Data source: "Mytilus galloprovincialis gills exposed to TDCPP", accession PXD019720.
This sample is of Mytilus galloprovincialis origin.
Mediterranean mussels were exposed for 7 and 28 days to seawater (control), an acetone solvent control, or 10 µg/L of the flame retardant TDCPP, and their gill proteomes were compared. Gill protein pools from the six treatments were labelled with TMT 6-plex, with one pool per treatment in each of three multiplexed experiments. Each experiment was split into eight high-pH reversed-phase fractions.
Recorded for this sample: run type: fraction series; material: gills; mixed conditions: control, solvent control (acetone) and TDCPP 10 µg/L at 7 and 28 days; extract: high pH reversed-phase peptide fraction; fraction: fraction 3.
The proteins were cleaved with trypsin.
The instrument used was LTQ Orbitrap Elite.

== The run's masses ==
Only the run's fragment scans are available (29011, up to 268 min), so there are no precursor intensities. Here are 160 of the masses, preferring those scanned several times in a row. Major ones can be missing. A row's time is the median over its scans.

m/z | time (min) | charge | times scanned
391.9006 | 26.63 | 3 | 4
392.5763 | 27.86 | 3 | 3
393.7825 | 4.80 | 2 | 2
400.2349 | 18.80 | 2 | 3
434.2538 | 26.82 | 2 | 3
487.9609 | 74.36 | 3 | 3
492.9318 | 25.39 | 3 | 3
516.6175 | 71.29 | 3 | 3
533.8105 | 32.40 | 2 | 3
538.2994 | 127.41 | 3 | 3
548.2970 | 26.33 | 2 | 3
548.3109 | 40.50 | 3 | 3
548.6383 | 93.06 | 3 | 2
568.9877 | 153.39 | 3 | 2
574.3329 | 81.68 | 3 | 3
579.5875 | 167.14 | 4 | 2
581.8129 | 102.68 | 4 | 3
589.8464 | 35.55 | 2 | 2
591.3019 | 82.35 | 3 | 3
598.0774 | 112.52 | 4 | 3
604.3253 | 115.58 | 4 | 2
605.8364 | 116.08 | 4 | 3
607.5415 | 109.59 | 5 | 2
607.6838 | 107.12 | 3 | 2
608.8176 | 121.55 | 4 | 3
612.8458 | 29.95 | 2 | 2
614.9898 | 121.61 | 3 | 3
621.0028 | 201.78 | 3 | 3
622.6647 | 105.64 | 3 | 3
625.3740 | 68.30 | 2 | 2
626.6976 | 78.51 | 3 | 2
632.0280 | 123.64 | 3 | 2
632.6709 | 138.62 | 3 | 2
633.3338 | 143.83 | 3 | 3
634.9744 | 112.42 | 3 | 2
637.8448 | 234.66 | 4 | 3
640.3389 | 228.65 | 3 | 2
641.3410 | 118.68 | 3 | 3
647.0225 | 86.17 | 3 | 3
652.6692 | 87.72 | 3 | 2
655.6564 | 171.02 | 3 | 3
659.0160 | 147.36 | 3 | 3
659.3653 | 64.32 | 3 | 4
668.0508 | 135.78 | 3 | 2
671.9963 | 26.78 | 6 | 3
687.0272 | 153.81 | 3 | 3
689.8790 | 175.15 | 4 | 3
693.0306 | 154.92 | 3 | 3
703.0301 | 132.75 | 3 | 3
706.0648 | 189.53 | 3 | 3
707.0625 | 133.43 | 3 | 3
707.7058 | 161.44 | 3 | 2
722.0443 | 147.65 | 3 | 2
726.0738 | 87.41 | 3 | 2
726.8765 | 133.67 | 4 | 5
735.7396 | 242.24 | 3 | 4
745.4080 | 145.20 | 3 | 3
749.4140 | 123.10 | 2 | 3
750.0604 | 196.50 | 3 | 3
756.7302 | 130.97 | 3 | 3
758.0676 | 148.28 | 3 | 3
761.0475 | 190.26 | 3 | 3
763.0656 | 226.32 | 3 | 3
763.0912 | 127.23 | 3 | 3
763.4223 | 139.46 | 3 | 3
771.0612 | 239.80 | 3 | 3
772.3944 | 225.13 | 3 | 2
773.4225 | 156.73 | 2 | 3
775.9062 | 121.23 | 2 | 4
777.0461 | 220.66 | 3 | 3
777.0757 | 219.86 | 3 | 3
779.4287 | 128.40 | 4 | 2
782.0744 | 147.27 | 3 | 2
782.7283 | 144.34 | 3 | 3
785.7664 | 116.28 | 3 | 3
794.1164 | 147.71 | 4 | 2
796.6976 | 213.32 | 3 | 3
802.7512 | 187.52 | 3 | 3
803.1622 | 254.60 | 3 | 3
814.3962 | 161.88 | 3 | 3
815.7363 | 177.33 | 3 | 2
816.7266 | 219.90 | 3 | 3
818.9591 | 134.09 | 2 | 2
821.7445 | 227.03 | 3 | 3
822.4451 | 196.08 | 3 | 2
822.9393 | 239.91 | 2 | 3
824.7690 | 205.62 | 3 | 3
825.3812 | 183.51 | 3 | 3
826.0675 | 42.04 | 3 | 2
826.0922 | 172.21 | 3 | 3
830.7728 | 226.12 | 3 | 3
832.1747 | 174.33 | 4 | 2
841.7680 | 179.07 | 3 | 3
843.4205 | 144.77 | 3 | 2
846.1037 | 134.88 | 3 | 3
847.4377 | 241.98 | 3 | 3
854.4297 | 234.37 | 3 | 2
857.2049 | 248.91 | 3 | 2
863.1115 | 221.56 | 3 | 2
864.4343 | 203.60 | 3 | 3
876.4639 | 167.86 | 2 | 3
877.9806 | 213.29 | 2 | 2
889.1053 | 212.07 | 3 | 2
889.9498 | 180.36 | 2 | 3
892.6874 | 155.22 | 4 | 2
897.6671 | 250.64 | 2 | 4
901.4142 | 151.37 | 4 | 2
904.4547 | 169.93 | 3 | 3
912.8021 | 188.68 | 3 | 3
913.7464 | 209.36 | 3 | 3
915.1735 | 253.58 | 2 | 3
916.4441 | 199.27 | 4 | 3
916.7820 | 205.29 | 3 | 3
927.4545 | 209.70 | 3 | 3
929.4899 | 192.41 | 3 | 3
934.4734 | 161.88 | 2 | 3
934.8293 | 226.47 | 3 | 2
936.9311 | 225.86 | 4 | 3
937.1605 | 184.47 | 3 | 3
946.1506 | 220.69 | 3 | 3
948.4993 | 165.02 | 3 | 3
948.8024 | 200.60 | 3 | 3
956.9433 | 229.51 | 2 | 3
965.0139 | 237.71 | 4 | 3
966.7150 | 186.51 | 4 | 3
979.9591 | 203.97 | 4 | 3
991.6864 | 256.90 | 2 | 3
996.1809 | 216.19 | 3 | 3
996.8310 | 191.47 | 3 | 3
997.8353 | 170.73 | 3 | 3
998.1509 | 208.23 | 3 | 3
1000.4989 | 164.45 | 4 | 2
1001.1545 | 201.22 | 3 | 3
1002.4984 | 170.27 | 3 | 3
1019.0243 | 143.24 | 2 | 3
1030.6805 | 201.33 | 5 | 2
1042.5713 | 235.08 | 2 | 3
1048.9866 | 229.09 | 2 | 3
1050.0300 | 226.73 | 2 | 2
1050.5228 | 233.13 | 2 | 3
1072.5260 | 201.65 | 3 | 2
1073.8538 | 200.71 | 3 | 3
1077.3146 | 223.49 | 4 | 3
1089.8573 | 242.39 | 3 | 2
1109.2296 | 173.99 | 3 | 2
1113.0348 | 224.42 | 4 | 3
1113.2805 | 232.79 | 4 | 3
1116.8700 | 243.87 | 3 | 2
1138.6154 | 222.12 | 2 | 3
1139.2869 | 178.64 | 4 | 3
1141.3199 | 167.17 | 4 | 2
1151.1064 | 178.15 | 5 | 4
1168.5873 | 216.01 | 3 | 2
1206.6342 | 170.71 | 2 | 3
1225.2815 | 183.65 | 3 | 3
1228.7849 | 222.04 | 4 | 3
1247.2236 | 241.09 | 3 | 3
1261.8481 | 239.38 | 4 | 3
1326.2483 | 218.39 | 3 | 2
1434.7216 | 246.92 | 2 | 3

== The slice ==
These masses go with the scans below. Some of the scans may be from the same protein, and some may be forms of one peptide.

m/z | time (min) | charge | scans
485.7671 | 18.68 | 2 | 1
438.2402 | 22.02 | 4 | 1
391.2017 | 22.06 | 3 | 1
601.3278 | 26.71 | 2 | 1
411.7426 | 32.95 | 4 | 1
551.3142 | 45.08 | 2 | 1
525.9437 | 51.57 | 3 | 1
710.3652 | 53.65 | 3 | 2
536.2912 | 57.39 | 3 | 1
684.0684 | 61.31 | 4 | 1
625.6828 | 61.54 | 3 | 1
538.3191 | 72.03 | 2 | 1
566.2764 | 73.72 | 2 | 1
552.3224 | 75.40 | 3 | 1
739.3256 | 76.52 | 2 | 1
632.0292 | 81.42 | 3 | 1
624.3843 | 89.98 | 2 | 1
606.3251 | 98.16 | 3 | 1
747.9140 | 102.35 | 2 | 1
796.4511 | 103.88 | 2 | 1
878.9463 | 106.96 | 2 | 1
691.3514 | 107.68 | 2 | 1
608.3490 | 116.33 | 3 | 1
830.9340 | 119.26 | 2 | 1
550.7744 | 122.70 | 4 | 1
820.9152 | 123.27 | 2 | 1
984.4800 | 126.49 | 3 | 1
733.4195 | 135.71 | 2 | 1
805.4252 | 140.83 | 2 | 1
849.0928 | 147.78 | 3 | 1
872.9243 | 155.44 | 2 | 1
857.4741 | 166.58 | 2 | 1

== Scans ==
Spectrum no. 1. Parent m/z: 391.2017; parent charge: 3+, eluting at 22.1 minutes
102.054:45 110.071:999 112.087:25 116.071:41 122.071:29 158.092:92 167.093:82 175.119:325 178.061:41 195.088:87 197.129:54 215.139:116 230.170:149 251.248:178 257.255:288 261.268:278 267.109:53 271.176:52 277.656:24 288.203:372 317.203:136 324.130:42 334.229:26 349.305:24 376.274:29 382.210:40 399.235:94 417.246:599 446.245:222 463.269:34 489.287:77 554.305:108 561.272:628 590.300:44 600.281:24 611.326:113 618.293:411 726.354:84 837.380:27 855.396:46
Peptide candidates:
  (+229.16)-SEDGHEIR, 0.99
Source protein: Small heat shock protein 24.1 (G3GAE5)
Peaks accounted for: 175.119 -> y1, 288.203 -> y2, 417.246 -> y3, 554.305 -> y4, 277.656 -> y4²⁺, 611.326 -> y5, 726.354 -> y6, 855.396 -> y7, 317.203 -> b1, 446.245 -> b2, 561.272 -> b3, 618.293 -> b4, 158.092 -> y1-NH3, 271.176 -> y2-NH3, 399.235 -> y3-H2O, 837.380 -> y7-H2O, 600.281 -> b4-H2O, 590.300 -> a4, 167.093 -> int GH-CO, 195.088 -> int GH, 267.109 -> int HE, 324.130 -> int GHE, 102.054 -> immonium E, 110.071 -> immonium H, 112.087 -> immonium R-NH3, 230.170 -> tag ion

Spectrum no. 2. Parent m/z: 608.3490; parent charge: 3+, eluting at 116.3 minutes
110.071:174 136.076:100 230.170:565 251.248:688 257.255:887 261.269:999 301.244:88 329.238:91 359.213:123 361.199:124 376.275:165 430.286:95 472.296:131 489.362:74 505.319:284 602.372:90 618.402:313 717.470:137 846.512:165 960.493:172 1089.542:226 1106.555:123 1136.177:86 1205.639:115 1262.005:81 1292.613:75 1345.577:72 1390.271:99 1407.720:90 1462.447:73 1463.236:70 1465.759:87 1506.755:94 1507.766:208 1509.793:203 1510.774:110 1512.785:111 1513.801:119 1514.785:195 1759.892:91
Peptide candidates:
  (+229.16)-VTFREDEVLEK(+229.16), 0.99
Source protein: Neuronal cell adhesion molecule (MGAL_10B040741, A0A8B6CBW5)
Peaks accounted for: 376.275 -> y1, 505.319 -> y2, 618.402 -> y3, 717.470 -> y4, 846.512 -> y5, 329.238 -> b1, 430.286 -> b2, 1205.639 -> b8, 960.493 -> b6-NH3, 1089.542 -> b7-NH3, 301.244 -> a1, 230.170 -> tag ion

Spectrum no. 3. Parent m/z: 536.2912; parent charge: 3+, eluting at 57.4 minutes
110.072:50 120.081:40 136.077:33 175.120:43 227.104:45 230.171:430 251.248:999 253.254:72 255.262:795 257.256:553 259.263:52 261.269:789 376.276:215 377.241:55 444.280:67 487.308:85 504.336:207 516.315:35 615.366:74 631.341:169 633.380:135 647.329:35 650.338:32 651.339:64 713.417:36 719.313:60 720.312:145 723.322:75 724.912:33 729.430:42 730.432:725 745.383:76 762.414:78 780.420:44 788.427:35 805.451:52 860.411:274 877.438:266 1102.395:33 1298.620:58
Peptide candidates:
  (+229.16)-FRDNDPEQK(+229.16), 0.99
Source protein: EF-hand domain-containing protein (MGAL_10B044847, A0A8B6BEK1)
Peaks accounted for: 376.276 -> y1, 504.336 -> y2, 633.380 -> y3, 730.432 -> y4, 377.241 -> b1, 762.414 -> b4, 877.438 -> b5, 487.308 -> y2-NH3, 615.366 -> y3-H2O, 516.315 -> b2-NH3, 631.341 -> b3-NH3, 745.383 -> b4-NH3, 860.411 -> b5-NH3, 120.081 -> immonium F, 230.171 -> tag ion

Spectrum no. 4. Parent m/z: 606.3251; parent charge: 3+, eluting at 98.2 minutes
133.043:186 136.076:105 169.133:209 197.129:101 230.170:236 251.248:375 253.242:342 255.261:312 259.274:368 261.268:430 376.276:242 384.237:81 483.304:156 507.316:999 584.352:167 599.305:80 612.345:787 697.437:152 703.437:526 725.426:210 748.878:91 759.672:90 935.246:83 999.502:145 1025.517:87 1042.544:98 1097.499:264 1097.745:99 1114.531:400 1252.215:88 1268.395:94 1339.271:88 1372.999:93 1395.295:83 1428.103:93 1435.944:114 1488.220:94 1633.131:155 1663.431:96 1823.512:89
Peptide candidates:
  RINVELC(+57.02)NDPVMK(+229.16), 0.99
Source protein: Tektin (MGAL_10B037938, A0A8B6HQ37)
Peaks accounted for: 376.276 -> y1, 507.316 -> y2, 703.437 -> y4, 384.237 -> b3, 483.304 -> b4, 612.345 -> b5, 725.426 -> b6, 999.502 -> b8, 1114.531 -> b9, 1097.499 -> b9-NH3, 584.352 -> a5, 697.437 -> a6, 169.133 -> int PV-CO, 197.129 -> int PV, 133.043 -> immonium C(cam), 230.170 -> tag ion

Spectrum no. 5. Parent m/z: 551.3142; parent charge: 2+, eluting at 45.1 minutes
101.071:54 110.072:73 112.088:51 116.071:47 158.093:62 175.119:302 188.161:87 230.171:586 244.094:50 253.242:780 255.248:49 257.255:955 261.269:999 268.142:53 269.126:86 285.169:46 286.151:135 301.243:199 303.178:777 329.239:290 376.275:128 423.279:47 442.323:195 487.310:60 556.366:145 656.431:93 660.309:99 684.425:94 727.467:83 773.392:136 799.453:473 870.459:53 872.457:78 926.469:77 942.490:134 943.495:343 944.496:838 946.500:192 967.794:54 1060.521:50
Peptide candidates:
  (+229.16)-VLNQDQR, 0.90
Source protein: Hemicentin (MGAL_10B080493, A0A8B6D6P0)
Peaks accounted for: 175.119 -> y1, 303.178 -> y2, 660.309 -> y5, 773.392 -> y6, 329.239 -> b1, 442.323 -> b2, 556.366 -> b3, 684.425 -> b4, 799.453 -> b5, 158.093 -> y1-NH3, 285.169 -> y2-H2O, 286.151 -> y2-NH3, 301.243 -> a1, 656.431 -> a4, 101.071 -> immonium Q, 112.088 -> immonium R-NH3, 230.171 -> tag ion

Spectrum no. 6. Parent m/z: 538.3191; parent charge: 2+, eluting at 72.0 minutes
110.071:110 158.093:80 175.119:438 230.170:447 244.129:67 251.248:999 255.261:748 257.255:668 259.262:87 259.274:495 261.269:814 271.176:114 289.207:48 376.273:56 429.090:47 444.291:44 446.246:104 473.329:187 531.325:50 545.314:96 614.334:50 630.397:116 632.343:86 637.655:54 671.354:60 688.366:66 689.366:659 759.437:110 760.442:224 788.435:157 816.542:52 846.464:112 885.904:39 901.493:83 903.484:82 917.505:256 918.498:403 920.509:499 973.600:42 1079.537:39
Peptide candidates:
  (+229.16)-SEVSGVLR, 0.99
Source protein: Uncharacterized protein (MGAL_10B050456, A0A8B6FAB5)
Peaks accounted for: 175.119 -> y1, 444.291 -> y4, 531.325 -> y5, 630.397 -> y6, 759.437 -> y7, 446.246 -> b2, 545.314 -> b3, 632.343 -> b4, 689.366 -> b5, 788.435 -> b6, 158.093 -> y1-NH3, 271.176 -> y2-NH3, 614.334 -> b4-H2O, 671.354 -> b5-H2O, 289.207 -> a1, 760.442 -> a6, 244.129 -> int VSG, 230.170 -> tag ion

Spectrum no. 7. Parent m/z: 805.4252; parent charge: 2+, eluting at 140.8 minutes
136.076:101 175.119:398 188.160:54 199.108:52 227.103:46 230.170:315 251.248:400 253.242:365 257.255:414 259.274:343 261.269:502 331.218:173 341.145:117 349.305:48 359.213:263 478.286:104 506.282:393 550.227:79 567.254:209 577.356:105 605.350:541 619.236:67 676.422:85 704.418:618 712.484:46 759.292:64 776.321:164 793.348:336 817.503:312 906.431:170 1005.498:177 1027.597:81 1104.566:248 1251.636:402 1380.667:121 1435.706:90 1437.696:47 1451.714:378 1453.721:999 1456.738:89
Peptide candidates:
  (+229.16)-EFVVIPENYDR, 0.99
Source protein: glucose-6-phosphate 1-epimerase (MGAL_10B009087, A0A8B6ES54)
Peaks accounted for: 175.119 -> y1, 567.254 -> y4, 793.348 -> y6, 906.431 -> y7, 1005.498 -> y8, 1104.566 -> y9, 1251.636 -> y10, 359.213 -> b1, 506.282 -> b2, 605.350 -> b3, 704.418 -> b4, 817.503 -> b5, 550.227 -> y4-NH3, 776.321 -> y6-NH3, 331.218 -> a1, 478.286 -> a2, 577.356 -> a3, 676.422 -> a4, 199.108 -> int PE-CO, 227.103 -> int PE, 341.145 -> int PEN, 619.236 -> int PENYD, 136.076 -> immonium Y, 230.170 -> tag ion

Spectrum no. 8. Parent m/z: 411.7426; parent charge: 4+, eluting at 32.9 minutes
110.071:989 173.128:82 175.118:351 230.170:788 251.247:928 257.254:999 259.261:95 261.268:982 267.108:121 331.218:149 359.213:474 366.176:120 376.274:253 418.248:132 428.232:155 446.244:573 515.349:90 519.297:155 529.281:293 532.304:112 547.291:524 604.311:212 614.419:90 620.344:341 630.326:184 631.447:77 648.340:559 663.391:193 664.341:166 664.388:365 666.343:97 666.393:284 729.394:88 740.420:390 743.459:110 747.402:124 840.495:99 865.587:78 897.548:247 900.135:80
Peptide candidates:
  (+229.16)-ESTTVHEVK(+229.16)R, 0.99
Source protein: Elongin-B (MGAL_10B029034, A0A8B6FP56)
Peaks accounted for: 175.118 -> y1, 631.447 -> y3, 897.548 -> y5, 359.213 -> b1, 446.244 -> b2, 547.291 -> b3, 648.340 -> b4, 747.402 -> b5, 515.349 -> y2-NH3, 614.419 -> y3-NH3, 743.459 -> y4-NH3, 428.232 -> b2-H2O, 529.281 -> b3-H2O, 630.326 -> b4-H2O, 729.394 -> b5-H2O, 331.218 -> a1, 418.248 -> a2, 519.297 -> a3, 620.344 -> a4, 267.108 -> int HE, 366.176 -> int VHE, 110.071 -> immonium H, 230.170 -> tag ion

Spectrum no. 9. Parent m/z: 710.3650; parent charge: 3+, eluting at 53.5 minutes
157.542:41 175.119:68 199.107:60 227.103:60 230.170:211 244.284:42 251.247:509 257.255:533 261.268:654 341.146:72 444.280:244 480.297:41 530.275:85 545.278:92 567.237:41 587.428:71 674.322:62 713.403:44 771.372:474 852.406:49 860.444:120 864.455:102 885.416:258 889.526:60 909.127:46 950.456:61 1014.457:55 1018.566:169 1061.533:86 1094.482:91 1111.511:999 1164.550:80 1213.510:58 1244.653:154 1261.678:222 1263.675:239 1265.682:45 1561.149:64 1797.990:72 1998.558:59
Peptide candidates:
  (+229.16)-K(+229.16)AMNDPENPENQQR, 0.99
Source protein: Talin (MGAL_10B081162, A0A8B6F0P5)
Peaks accounted for: 175.119 -> y1, 545.278 -> y4, 674.322 -> y5, 771.372 -> y6, 885.416 -> y7, 1014.457 -> y8, 1111.511 -> y9, 587.428 -> b1, 1018.566 -> b5, 1094.482 -> y9-NH3, 341.146 -> int PEN, 567.237 -> int PENPE, 230.170 -> tag ion

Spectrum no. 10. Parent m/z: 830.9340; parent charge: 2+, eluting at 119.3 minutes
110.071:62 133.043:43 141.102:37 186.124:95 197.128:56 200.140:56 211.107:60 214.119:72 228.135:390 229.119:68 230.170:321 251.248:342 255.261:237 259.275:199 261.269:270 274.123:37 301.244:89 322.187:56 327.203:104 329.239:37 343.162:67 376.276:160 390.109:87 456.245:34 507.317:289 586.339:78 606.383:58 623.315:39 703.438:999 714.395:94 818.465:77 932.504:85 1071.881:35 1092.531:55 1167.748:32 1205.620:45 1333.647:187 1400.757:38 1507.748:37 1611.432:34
Relative to scan 4, the neutral mass is about 156.10 Da lighter. Shared peaks include that scan's y1, y2 and y4. Shifted by that mass: that scan's b3 to 228.135 (b2 here), b4 to 327.203 (b3 here), b5 to 456.245 (b4 here).
Peptide candidates:
  INVELC(+57.02)NDPVMK(+229.16), 0.99
Source protein: Tektin (MGAL_10B037938, A0A8B6HQ37)
Peaks accounted for: 376.276 -> y1, 507.317 -> y2, 606.383 -> y3, 703.438 -> y4, 818.465 -> y5, 932.504 -> y6, 1092.531 -> y7, 1205.620 -> y8, 228.135 -> b2, 327.203 -> b3, 456.245 -> b4, 211.107 -> b2-NH3, 200.140 -> a2, 186.124 -> int NV-CO, 197.128 -> int PV, 214.119 -> int NV, 229.119 -> int VE, 274.123 -> int LC(+57.02), 343.162 -> int NVE, 390.109 -> int C(+57.02)ND, 133.043 -> immonium C(cam), 230.170 -> tag ion

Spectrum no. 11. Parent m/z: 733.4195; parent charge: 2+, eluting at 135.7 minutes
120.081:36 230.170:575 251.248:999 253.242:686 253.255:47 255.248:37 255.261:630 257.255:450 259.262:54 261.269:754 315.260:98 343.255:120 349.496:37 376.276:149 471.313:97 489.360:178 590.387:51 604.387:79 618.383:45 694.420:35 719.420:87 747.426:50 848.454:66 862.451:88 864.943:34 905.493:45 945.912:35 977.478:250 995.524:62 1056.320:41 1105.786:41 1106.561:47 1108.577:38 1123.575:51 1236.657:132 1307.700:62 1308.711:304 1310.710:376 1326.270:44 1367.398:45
Peptide candidates:
  (+229.16)-LQFEDDLK(+229.16), 0.99
Source protein: Dynein heavy chain, axonemal (MGAL_10B021049, A0A8B6GFB5)
Peaks accounted for: 376.276 -> y1, 489.360 -> y2, 604.387 -> y3, 719.420 -> y4, 848.454 -> y5, 995.524 -> y6, 1123.575 -> y7, 343.255 -> b1, 471.313 -> b2, 618.383 -> b3, 747.426 -> b4, 862.451 -> b5, 977.478 -> b6, 1106.561 -> y7-NH3, 315.260 -> a1, 590.387 -> a3, 120.081 -> immonium F, 230.170 -> tag ion

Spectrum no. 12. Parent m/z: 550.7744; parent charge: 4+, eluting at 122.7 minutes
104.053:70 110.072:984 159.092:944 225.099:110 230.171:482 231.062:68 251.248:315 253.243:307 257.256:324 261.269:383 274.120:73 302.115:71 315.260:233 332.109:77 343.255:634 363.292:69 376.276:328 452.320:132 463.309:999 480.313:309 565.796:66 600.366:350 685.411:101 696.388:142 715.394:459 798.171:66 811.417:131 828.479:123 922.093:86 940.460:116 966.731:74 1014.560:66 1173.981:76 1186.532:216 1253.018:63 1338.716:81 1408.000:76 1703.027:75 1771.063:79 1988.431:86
Peptide candidates:
  (+229.16)-LHTDDEMDWLDHSK(+229.16), 0.99
Source protein: Talin (MGAL_10B081162, A0A8B6F0P5)
Peaks accounted for: 376.276 -> y1, 463.309 -> y2, 600.366 -> y3, 715.394 -> y4, 828.479 -> y5, 1014.560 -> y6, 343.255 -> b1, 480.313 -> b2, 696.388 -> b4, 811.417 -> b5, 940.460 -> b6, 1186.532 -> b8, 315.260 -> a1, 452.320 -> a2, 225.099 -> int HS, 231.062 -> int DD, 274.120 -> int DW-CO, 302.115 -> int DW, 332.109 -> int TDD, 104.053 -> immonium M, 110.072 -> immonium H, 159.092 -> immonium W, 230.171 -> tag ion

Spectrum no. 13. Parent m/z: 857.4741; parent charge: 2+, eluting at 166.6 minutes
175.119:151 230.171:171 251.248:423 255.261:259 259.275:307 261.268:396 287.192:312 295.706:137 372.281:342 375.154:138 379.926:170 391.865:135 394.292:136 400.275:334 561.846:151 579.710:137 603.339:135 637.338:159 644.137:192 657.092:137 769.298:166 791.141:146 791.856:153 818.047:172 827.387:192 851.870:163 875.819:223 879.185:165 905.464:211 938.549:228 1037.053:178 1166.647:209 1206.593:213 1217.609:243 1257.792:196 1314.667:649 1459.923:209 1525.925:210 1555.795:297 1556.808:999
Peptide candidates:
  (+229.16)-GLPAGLAEVEMIER, 0.90
Source protein: Cilia- and flagella-associated protein 91 (MGAL_10B051576, A0A8B6EW69)
Peaks accounted for: 175.119 -> y1, 1217.609 -> y11, 1314.667 -> y12, 287.192 -> b1, 400.275 -> b2, 938.549 -> b8, 1166.647 -> b10, 372.281 -> a2, 230.171 -> tag ion

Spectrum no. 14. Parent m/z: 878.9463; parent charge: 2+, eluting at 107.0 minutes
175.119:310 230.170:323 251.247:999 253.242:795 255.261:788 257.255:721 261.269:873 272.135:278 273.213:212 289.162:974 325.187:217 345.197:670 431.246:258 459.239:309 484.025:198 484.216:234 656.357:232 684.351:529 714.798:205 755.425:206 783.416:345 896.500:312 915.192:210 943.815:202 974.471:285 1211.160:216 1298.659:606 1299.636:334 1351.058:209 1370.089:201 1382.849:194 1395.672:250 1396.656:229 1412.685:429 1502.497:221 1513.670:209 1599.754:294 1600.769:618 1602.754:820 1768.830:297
Peptide candidates:
  (+229.16)-DNPQVISLC(+57.02)PDNR, 0.99
Source protein: Dynein heavy chain, axonemal (MGAL_10B021049, A0A8B6GFB5)
Peaks accounted for: 175.119 -> y1, 289.162 -> y2, 974.471 -> y8, 1298.659 -> y11, 1412.685 -> y12, 345.197 -> b1, 459.239 -> b2, 684.351 -> b4, 783.416 -> b5, 896.500 -> b6, 272.135 -> y2-NH3, 484.216 -> y4-NH3, 1395.672 -> y12-NH3, 431.246 -> a2, 656.357 -> a4, 755.425 -> a5, 325.187 -> int PQV, 230.170 -> tag ion

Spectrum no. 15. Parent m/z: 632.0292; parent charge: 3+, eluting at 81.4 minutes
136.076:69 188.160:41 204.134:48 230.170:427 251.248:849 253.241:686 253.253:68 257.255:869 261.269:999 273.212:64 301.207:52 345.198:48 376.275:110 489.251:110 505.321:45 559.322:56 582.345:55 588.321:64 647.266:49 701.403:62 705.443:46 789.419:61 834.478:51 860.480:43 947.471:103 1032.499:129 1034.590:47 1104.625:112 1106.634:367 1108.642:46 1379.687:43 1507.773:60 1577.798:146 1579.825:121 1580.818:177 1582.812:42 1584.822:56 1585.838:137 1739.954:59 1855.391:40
Peptide candidates:
  (+229.16)-DGSVLSEDK(+229.16)EK(+229.16), 0.90
Source protein: Hemicentin (MGAL_10B080493, A0A8B6D6P0)
Peaks accounted for: 376.275 -> y1, 505.321 -> y2, 1106.634 -> y5, 345.198 -> b1, 489.251 -> b3, 588.321 -> b4, 701.403 -> b5, 1032.499 -> b8, 230.170 -> tag ion

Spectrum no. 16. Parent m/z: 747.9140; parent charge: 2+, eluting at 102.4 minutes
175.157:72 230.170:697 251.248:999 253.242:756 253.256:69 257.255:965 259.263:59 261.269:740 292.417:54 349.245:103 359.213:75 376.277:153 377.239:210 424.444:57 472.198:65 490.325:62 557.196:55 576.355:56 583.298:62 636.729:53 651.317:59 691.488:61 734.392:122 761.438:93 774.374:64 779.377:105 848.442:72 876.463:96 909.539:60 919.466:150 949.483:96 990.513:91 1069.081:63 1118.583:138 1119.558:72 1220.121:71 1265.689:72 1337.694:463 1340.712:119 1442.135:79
Peptide candidates:
  (+229.16)-FIEDNAAEK(+229.16), 0.99
Source protein: N-acyl-aliphatic-L-amino acid amidohydrolase (MGAL_10B072487, A0A8B6CSM8)
Peaks accounted for: 376.277 -> y1, 576.355 -> y3, 761.438 -> y5, 876.463 -> y6, 1118.583 -> y8, 377.239 -> b1, 490.325 -> b2, 734.392 -> b4, 848.442 -> b5, 919.466 -> b6, 990.513 -> b7, 1119.558 -> b8, 349.245 -> a1, 230.170 -> tag ion

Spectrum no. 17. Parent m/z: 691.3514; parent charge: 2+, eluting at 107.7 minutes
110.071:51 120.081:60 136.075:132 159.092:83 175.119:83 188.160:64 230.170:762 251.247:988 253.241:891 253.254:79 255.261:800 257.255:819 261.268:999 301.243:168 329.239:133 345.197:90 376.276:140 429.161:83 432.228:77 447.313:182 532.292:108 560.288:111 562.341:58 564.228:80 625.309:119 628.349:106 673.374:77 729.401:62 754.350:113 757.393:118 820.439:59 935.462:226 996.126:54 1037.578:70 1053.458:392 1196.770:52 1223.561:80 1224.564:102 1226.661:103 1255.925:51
Peptide candidates:
  (+229.16)-VPSDEYWTR, 0.98
Source protein: Transporter (MGAL_10B049812, A0A8B6HNT1)
Peaks accounted for: 175.119 -> y1, 625.309 -> y4, 754.350 -> y5, 1053.458 -> y8, 329.239 -> b1, 628.349 -> b4, 757.393 -> b5, 301.243 -> a1, 729.401 -> a5, 136.075 -> immonium Y, 159.092 -> immonium W, 230.170 -> tag ion

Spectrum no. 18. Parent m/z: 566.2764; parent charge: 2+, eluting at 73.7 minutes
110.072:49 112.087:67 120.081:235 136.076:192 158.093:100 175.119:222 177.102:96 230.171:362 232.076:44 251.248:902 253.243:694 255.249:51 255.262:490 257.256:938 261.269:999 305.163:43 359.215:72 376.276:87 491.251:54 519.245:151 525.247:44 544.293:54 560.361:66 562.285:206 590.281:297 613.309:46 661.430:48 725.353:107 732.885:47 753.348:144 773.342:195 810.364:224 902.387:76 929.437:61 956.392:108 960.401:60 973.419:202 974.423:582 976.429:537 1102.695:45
Peptide candidates:
  (+229.16)-EC(+57.02)AYGFR, 0.99
Source protein: a variant or close relative of Uncharacterized protein (MGAL_10B015990, A0A8B6BZF5)
Peaks accounted for: 175.119 -> y1, 613.309 -> y5, 773.342 -> y6, 359.215 -> b1, 519.245 -> b2, 590.281 -> b3, 753.348 -> b4, 810.364 -> b5, 158.093 -> y1-NH3, 305.163 -> y2-NH3, 525.247 -> y4-NH3, 491.251 -> a2, 562.285 -> a3, 725.353 -> a4, 112.087 -> immonium R-NH3, 120.081 -> immonium F, 136.076 -> immonium Y, 230.171 -> tag ion

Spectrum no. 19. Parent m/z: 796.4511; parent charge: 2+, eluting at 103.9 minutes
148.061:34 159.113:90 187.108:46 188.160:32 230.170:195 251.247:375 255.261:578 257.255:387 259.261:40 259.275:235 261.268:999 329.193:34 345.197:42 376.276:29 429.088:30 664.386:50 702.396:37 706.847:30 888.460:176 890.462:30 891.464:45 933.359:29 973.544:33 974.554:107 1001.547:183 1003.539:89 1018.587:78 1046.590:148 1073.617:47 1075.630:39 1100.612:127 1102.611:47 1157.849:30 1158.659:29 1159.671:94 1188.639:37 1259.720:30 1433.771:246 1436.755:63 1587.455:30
Peptide candidates:
  (+229.16)-DNK(+229.16)TELVSVE, 0.90
Source protein: Dihydropteridine reductase (MGAL_10B048797, A0A8B6E8V1)
Peaks accounted for: 148.061 -> y1, 345.197 -> b1, 1046.590 -> b5, 1159.671 -> b6, 664.386 -> b8-H2O²⁺, 1018.587 -> a5, 230.170 -> tag ion

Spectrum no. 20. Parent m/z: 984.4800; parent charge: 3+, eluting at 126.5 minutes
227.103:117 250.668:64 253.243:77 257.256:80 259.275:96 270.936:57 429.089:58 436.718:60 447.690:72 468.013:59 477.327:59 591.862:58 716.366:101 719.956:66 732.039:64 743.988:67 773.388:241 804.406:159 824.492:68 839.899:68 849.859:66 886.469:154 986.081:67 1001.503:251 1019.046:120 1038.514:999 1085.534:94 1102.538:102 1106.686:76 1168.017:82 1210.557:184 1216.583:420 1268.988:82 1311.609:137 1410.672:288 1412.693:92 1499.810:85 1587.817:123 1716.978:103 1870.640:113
Peptide candidates:
  (+229.16)-IDEEGIDTNPEVVTGDPHTLSC(+57.02)PAR, 0.90
Source protein: Hemicentin (MGAL_10B080493, A0A8B6D6P0)
Peaks accounted for: 804.406 -> y7, 1038.514 -> y9, 1210.557 -> y11, 1311.609 -> y12, 1410.672 -> y13, 716.366 -> b4, 773.388 -> b5, 886.469 -> b6, 1001.503 -> b7, 1102.538 -> b8, 1216.583 -> b9, 227.103 -> int PE

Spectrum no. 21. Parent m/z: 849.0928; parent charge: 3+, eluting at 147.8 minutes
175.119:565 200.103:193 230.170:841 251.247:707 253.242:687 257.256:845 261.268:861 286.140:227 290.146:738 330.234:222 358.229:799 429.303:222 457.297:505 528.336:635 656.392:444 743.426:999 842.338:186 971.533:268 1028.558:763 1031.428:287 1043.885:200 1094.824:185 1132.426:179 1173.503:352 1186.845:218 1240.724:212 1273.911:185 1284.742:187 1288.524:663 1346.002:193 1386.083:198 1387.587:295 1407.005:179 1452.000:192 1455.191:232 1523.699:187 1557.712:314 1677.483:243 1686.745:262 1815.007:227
Peptide candidates:
  (+229.16)-QVAQSVEGIVDAAQQAC(+57.02)RDDR, 0.99
Source protein: Talin (MGAL_10B081162, A0A8B6F0P5)
Peaks accounted for: 175.119 -> y1, 290.146 -> y2, 358.229 -> b1, 457.297 -> b2, 528.336 -> b3, 656.392 -> b4, 743.426 -> b5, 971.533 -> b7, 1028.558 -> b8, 1031.428 -> y8-NH3, 1173.503 -> y10-NH3, 1288.524 -> y11-NH3, 1557.712 -> y14-NH3, 1686.745 -> y15-NH3, 330.234 -> a1, 429.303 -> a2, 200.103 -> int AQ, 286.140 -> int VEG, 230.170 -> tag ion

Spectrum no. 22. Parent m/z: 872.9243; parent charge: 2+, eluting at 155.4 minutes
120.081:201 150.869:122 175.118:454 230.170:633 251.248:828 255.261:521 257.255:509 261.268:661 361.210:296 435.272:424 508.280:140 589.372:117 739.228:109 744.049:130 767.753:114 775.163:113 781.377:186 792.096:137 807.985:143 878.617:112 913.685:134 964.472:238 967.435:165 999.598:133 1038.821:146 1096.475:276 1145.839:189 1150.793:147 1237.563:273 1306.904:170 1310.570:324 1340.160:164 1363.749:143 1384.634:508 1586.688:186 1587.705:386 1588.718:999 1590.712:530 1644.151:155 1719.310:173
Peptide candidates:
  (+229.16)-MFSGEGEEVDFIR, 0.99
Source protein: Dynein heavy chain, axonemal (MGAL_10B021049, A0A8B6GFB5)
Peaks accounted for: 175.118 -> y1, 435.272 -> y3, 964.472 -> y8, 1237.563 -> y11, 1384.634 -> y12, 361.210 -> b1, 508.280 -> b2, 781.377 -> b5, 967.435 -> b7, 1096.475 -> b8, 1310.570 -> b10, 120.081 -> immonium F, 230.170 -> tag ion

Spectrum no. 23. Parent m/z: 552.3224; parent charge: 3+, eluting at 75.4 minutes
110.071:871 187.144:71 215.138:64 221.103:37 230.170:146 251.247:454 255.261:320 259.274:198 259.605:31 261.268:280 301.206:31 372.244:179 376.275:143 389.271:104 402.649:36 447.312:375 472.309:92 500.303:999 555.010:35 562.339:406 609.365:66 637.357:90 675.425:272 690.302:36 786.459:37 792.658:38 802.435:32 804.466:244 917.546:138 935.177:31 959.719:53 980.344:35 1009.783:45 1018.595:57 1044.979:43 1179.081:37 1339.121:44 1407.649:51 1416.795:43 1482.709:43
Peptide candidates:
  (+229.16)-AAQHTLEIDAK(+229.16), 0.99
Source protein: Tektin (MGAL_10B037938, A0A8B6HQ37)
Peaks accounted for: 376.275 -> y1, 447.312 -> y2, 562.339 -> y3, 675.425 -> y4, 804.466 -> y5, 917.546 -> y6, 1018.595 -> y7, 301.206 -> b1, 372.244 -> b2, 500.303 -> b3, 637.357 -> b4, 786.459 -> y5-H2O, 472.309 -> a3, 609.365 -> a4, 187.144 -> int TL-CO, 215.138 -> int TL, 110.071 -> immonium H, 230.170 -> tag ion

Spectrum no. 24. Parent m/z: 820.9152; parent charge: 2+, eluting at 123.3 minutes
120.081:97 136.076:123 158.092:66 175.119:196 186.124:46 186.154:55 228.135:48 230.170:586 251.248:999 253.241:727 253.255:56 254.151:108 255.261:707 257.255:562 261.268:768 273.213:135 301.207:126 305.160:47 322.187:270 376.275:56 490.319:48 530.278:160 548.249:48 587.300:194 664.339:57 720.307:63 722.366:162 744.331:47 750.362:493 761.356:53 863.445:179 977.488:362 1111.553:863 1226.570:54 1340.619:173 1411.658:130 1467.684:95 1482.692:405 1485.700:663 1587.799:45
Peptide candidates:
  (+229.16)-ANDGYLNVNEFR, 0.99
Source protein: EF-hand domain-containing protein (MGAL_10B044847, A0A8B6BEK1)
Peaks accounted for: 175.119 -> y1, 322.187 -> y2, 664.339 -> y5, 1111.553 -> y9, 1226.570 -> y10, 1340.619 -> y11, 301.207 -> b1, 530.278 -> b3, 587.300 -> b4, 750.362 -> b5, 863.445 -> b6, 977.488 -> b7, 158.092 -> y1-NH3, 305.160 -> y2-NH3, 548.249 -> y4-NH3, 761.356 -> y6-NH3, 273.213 -> a1, 722.366 -> a5, 120.081 -> immonium F, 136.076 -> immonium Y, 230.170 -> tag ion

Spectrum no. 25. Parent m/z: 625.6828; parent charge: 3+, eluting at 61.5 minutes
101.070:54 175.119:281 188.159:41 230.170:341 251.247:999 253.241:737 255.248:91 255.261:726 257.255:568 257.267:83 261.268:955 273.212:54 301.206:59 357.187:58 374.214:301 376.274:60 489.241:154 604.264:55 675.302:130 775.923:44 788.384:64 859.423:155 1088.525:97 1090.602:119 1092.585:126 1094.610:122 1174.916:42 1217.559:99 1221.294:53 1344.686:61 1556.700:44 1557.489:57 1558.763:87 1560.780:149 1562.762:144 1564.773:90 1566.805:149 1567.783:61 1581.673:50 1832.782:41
Peptide candidates:
  (+229.16)-AK(+229.16)ETQAIADDAQR, 0.99
Source protein: Dynein heavy chain, axonemal (MGAL_10B021049, A0A8B6GFB5)
Peaks accounted for: 175.119 -> y1, 374.214 -> y3, 489.241 -> y4, 604.264 -> y5, 675.302 -> y6, 788.384 -> y7, 859.423 -> y8, 1088.525 -> y10, 1217.559 -> y11, 301.206 -> b1, 357.187 -> y3-NH3, 273.212 -> a1, 101.070 -> immonium Q, 230.170 -> tag ion

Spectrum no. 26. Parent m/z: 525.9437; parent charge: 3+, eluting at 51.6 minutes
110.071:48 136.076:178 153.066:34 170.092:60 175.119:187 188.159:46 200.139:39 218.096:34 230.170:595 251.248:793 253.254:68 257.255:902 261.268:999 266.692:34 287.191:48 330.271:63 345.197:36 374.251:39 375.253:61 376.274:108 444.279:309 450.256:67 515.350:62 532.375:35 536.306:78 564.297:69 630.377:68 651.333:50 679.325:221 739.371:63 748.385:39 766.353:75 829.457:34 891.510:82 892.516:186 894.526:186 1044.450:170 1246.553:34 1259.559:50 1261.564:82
Peptide candidates:
  (+229.16)-GYNDSYDK(+229.16)R, 0.99
Source protein: Neuronal cell adhesion molecule (MGAL_10B040741, A0A8B6CBW5)
Peaks accounted for: 175.119 -> y1, 532.375 -> y2, 266.692 -> y2²⁺, 287.191 -> b1, 450.256 -> b2, 564.297 -> b3, 679.325 -> b4, 766.353 -> b5, 1044.450 -> b7, 515.350 -> y2-NH3, 630.377 -> y3-NH3, 536.306 -> a3, 651.333 -> a4, 136.076 -> immonium Y, 230.170 -> tag ion

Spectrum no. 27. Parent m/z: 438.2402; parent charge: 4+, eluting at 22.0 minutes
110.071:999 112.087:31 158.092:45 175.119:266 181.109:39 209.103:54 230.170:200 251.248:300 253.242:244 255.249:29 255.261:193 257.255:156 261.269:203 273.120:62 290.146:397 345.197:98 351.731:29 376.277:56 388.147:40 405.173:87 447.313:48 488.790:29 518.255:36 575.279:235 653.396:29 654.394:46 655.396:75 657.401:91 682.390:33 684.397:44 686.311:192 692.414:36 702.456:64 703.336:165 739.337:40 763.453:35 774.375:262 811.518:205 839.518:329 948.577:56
Peptide candidates:
  (+229.16)-DK(+229.16)HHAQGLDDR, 0.99
Source protein: Tektin (MGAL_10B037938, A0A8B6HQ37)
Peaks accounted for: 175.119 -> y1, 290.146 -> y2, 405.173 -> y3, 518.255 -> y4, 575.279 -> y5, 703.336 -> y6, 774.375 -> y7, 345.197 -> b1, 702.456 -> b2, 351.731 -> b2²⁺, 839.518 -> b3, 488.790 -> b4²⁺, 158.092 -> y1-NH3, 273.120 -> y2-NH3, 388.147 -> y3-NH3, 686.311 -> y6-NH3, 811.518 -> a3, 181.109 -> int HA-CO, 209.103 -> int HA, 110.071 -> immonium H, 112.087 -> immonium R-NH3, 230.170 -> tag ion

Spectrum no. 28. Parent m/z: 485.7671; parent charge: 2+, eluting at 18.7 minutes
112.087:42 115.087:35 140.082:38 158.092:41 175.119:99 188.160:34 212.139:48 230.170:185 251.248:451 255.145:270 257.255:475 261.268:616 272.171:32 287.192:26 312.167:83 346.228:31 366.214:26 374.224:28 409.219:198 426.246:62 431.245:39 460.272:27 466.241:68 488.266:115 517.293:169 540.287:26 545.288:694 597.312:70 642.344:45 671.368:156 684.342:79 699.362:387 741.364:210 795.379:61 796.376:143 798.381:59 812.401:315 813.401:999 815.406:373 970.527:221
Peptide candidates:
  (+229.16)-GSGGGPGPR, 0.99
Source protein: Uncharacterized protein (MGAL_10B020945, A0A8B6FME8)
Peaks accounted for: 175.119 -> y1, 272.171 -> y2, 426.246 -> y4, 540.287 -> y6, 597.312 -> y7, 684.342 -> y8, 287.192 -> b1, 374.224 -> b2, 431.245 -> b3, 488.266 -> b4, 545.288 -> b5, 642.344 -> b6, 699.362 -> b7, 158.092 -> y1-NH3, 255.145 -> y2-NH3, 312.167 -> y3-NH3, 409.219 -> y4-NH3, 466.241 -> y5-NH3, 346.228 -> a2, 460.272 -> a4, 517.293 -> a5, 671.368 -> a7, 970.527 -> prec, 112.087 -> immonium R-NH3, 230.170 -> tag ion

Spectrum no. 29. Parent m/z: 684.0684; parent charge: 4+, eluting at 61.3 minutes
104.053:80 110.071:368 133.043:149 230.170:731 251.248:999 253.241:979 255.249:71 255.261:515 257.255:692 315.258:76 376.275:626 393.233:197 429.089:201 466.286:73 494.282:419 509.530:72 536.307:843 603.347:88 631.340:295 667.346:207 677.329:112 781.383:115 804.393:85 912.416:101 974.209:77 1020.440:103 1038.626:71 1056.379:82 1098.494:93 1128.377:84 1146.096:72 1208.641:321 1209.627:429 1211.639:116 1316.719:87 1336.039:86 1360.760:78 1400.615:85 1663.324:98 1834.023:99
Peptide candidates:
  (+229.16)-YTHC(+57.02)NDK(+229.16)SDEDENMC(+57.02)K(+229.16), 0.99
Source protein: Uncharacterized protein (MGAL_10B015990, A0A8B6BZF5)
Peaks accounted for: 376.275 -> y1, 536.307 -> y2, 667.346 -> y3, 781.383 -> y4, 393.233 -> b1, 494.282 -> b2, 631.340 -> b3, 1020.440 -> b6, 912.416 -> b11²⁺, 466.286 -> a2, 603.347 -> a3, 104.053 -> immonium M, 110.071 -> immonium H, 133.043 -> immonium C(cam), 230.170 -> tag ion

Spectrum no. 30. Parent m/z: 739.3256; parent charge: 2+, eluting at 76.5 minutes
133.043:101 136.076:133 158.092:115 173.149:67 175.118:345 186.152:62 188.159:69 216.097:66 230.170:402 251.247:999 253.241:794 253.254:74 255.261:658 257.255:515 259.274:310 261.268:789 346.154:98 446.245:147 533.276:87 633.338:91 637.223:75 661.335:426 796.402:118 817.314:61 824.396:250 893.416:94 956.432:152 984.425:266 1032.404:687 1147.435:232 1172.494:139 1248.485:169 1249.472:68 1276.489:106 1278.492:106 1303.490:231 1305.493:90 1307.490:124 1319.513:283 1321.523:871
Peptide candidates:
  (+229.16)-TDSQYC(+57.02)MGMR, 0.99
Source protein: Tektin (MGAL_10B037938, A0A8B6HQ37)
Peaks accounted for: 175.118 -> y1, 817.314 -> y6, 1032.404 -> y8, 1147.435 -> y9, 446.245 -> b2, 533.276 -> b3, 661.335 -> b4, 824.396 -> b5, 984.425 -> b6, 1172.494 -> b8, 158.092 -> y1-NH3, 346.154 -> y3-NH3, 637.223 -> y5-NH3, 633.338 -> a4, 796.402 -> a5, 956.432 -> a6, 133.043 -> immonium C(cam), 136.076 -> immonium Y, 230.170 -> tag ion

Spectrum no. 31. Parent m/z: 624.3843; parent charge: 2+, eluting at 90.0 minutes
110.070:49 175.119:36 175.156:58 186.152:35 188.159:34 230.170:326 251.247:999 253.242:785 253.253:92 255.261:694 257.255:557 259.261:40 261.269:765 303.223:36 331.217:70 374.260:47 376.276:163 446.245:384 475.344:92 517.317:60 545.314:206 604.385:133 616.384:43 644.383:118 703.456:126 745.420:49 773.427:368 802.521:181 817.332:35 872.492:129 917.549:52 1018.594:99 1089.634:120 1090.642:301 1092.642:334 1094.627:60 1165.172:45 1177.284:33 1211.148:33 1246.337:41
Peptide candidates:
  (+229.16)-TDVVEVK(+229.16), 0.99
Source protein: Dynein heavy chain, axonemal (MGAL_10B021049, A0A8B6GFB5)
Peaks accounted for: 376.276 -> y1, 475.344 -> y2, 604.385 -> y3, 703.456 -> y4, 802.521 -> y5, 917.549 -> y6, 331.217 -> b1, 446.245 -> b2, 545.314 -> b3, 644.383 -> b4, 773.427 -> b5, 872.492 -> b6, 303.223 -> a1, 517.317 -> a3, 616.384 -> a4, 230.170 -> tag ion

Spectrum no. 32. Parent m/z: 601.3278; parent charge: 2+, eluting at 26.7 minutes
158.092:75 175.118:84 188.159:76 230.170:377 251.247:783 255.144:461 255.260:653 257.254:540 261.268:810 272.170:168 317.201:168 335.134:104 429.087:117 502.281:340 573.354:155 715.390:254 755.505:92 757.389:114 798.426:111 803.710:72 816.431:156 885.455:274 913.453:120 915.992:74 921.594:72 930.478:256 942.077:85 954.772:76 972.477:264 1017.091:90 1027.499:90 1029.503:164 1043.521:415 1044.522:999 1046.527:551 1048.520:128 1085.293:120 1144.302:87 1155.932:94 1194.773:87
Peptide candidates:
  (+229.16)-SQGVNTNPR, 0.99
Source protein: arginine--tRNA ligase (MGAL_10B089618, A0A8B6FFP7)
Peaks accounted for: 175.118 -> y1, 272.170 -> y2, 757.389 -> y7, 885.455 -> y8, 317.201 -> b1, 502.281 -> b3, 715.390 -> b5, 816.431 -> b6, 930.478 -> b7, 158.092 -> y1-NH3, 255.144 -> y2-NH3, 798.426 -> b6-H2O, 913.453 -> b7-NH3, 230.170 -> tag ion

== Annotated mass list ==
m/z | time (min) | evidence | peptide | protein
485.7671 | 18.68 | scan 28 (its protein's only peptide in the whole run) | (+229.16)-GSGGGPGPR | Uncharacterized protein (A0A8B6FME8) (rests on one peptide)
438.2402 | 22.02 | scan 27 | (+229.16)-DK(+229.16)HHAQGLDDR | Tektin (A0A8B6HQ37)
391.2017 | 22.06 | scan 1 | (+229.16)-SEDGHEIR | Small heat shock protein 24.1 (G3GAE5)
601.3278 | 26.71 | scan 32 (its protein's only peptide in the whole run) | (+229.16)-SQGVNTNPR | arginine--tRNA ligase (A0A8B6FFP7) (rests on one peptide)
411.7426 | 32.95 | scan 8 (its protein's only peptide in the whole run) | (+229.16)-ESTTVHEVK(+229.16)R | Elongin-B (A0A8B6FP56) (rests on one peptide)
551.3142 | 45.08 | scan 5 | (+229.16)-VLNQDQR | Hemicentin (A0A8B6D6P0)
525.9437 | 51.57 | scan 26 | (+229.16)-GYNDSYDK(+229.16)R | Neuronal cell adhesion molecule (A0A8B6CBW5)
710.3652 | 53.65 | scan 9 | (+229.16)-K(+229.16)AMNDPENPENQQR | Talin (A0A8B6F0P5)
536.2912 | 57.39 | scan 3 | (+229.16)-FRDNDPEQK(+229.16) | EF-hand domain-containing protein (A0A8B6BEK1)
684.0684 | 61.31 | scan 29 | (+229.16)-YTHC(+57.02)NDK(+229.16)SDEDENMC(+57.02)K(+229.16) | Uncharacterized protein (A0A8B6BZF5)
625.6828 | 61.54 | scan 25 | (+229.16)-AK(+229.16)ETQAIADDAQR | Dynein heavy chain, axonemal (A0A8B6GFB5)
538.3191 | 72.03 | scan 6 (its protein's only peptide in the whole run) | (+229.16)-SEVSGVLR | Uncharacterized protein (A0A8B6FAB5) (rests on one peptide)
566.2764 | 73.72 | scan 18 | (+229.16)-EC(+57.02)AYGFR | a variant or close relative of Uncharacterized protein (A0A8B6BZF5)
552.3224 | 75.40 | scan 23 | (+229.16)-AAQHTLEIDAK(+229.16) | Tektin (A0A8B6HQ37)
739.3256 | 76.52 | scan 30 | (+229.16)-TDSQYC(+57.02)MGMR | Tektin (A0A8B6HQ37)
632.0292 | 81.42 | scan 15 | (+229.16)-DGSVLSEDK(+229.16)EK(+229.16) | Hemicentin (A0A8B6D6P0)
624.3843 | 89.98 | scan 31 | (+229.16)-TDVVEVK(+229.16) | Dynein heavy chain, axonemal (A0A8B6GFB5)
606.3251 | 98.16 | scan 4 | RINVELC(+57.02)NDPVMK(+229.16) | Tektin (A0A8B6HQ37)
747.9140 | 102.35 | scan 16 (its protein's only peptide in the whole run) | (+229.16)-FIEDNAAEK(+229.16) | N-acyl-aliphatic-L-amino acid amidohydrolase (A0A8B6CSM8) (rests on one peptide)
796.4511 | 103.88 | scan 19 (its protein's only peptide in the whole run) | (+229.16)-DNK(+229.16)TELVSVE | Dihydropteridine reductase (A0A8B6E8V1) (rests on one peptide)
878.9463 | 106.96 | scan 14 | (+229.16)-DNPQVISLC(+57.02)PDNR | Dynein heavy chain, axonemal (A0A8B6GFB5)
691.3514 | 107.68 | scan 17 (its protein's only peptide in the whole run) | (+229.16)-VPSDEYWTR | Transporter (A0A8B6HNT1) (rests on one peptide)
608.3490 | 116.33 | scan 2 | (+229.16)-VTFREDEVLEK(+229.16) | Neuronal cell adhesion molecule (A0A8B6CBW5)
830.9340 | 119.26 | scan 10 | INVELC(+57.02)NDPVMK(+229.16) | Tektin (A0A8B6HQ37)
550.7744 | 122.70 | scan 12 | (+229.16)-LHTDDEMDWLDHSK(+229.16) | Talin (A0A8B6F0P5)
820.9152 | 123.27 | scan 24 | (+229.16)-ANDGYLNVNEFR | EF-hand domain-containing protein (A0A8B6BEK1)
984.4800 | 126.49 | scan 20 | (+229.16)-IDEEGIDTNPEVVTGDPHTLSC(+57.02)PAR | Hemicentin (A0A8B6D6P0)
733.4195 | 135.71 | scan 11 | (+229.16)-LQFEDDLK(+229.16) | Dynein heavy chain, axonemal (A0A8B6GFB5)
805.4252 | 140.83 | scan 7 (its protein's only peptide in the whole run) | (+229.16)-EFVVIPENYDR | glucose-6-phosphate 1-epimerase (A0A8B6ES54) (rests on one peptide)
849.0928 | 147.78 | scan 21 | (+229.16)-QVAQSVEGIVDAAQQAC(+57.02)RDDR | Talin (A0A8B6F0P5)
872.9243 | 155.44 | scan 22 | (+229.16)-MFSGEGEEVDFIR | Dynein heavy chain, axonemal (A0A8B6GFB5)
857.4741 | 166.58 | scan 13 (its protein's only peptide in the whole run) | (+229.16)-GLPAGLAEVEMIER | Cilia- and flagella-associated protein 91 (A0A8B6EW69) (rests on one peptide)

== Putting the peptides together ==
- Scans 2 and 26: 2 peptides of Neuronal cell adhesion molecule (MGAL_10B040741, A0A8B6CBW5). These scans cover residues 828-838 and 1224-1232 of its 1364 residues.
- Scans 3 and 24: 2 peptides of EF-hand domain-containing protein (MGAL_10B044847, A0A8B6BEK1). These scans cover residues 166-174 and 886-897 of its 948 residues.
- Scans 4, 10, 23, 27 and 30: 5 peptides of Tektin (MGAL_10B037938, A0A8B6HQ37). These scans cover residues 243-264, 400-412 and 462-471 of its 489 residues.
- Scans 5, 15 and 20: 3 peptides of Hemicentin (MGAL_10B080493, A0A8B6D6P0). These scans cover residues 783-793, 832-856 and 1163-1169 of its 2015 residues.
- Scans 9, 12 and 21: 3 peptides of Talin (MGAL_10B081162, A0A8B6F0P5). These scans cover residues 168-181, 756-776 and 1184-1197 of its 1510 residues.
- Scans 11, 14, 22, 25 and 31: 5 peptides of Dynein heavy chain, axonemal (MGAL_10B021049, A0A8B6GFB5). These scans cover residues 1228-1240, 1308-1315, 1319-1331, 2851-2863 and 2885-2891 of its 3088 residues.
- Scans 18 and 29: 2 peptides of Uncharacterized protein (MGAL_10B015990, A0A8B6BZF5) or of its close relatives.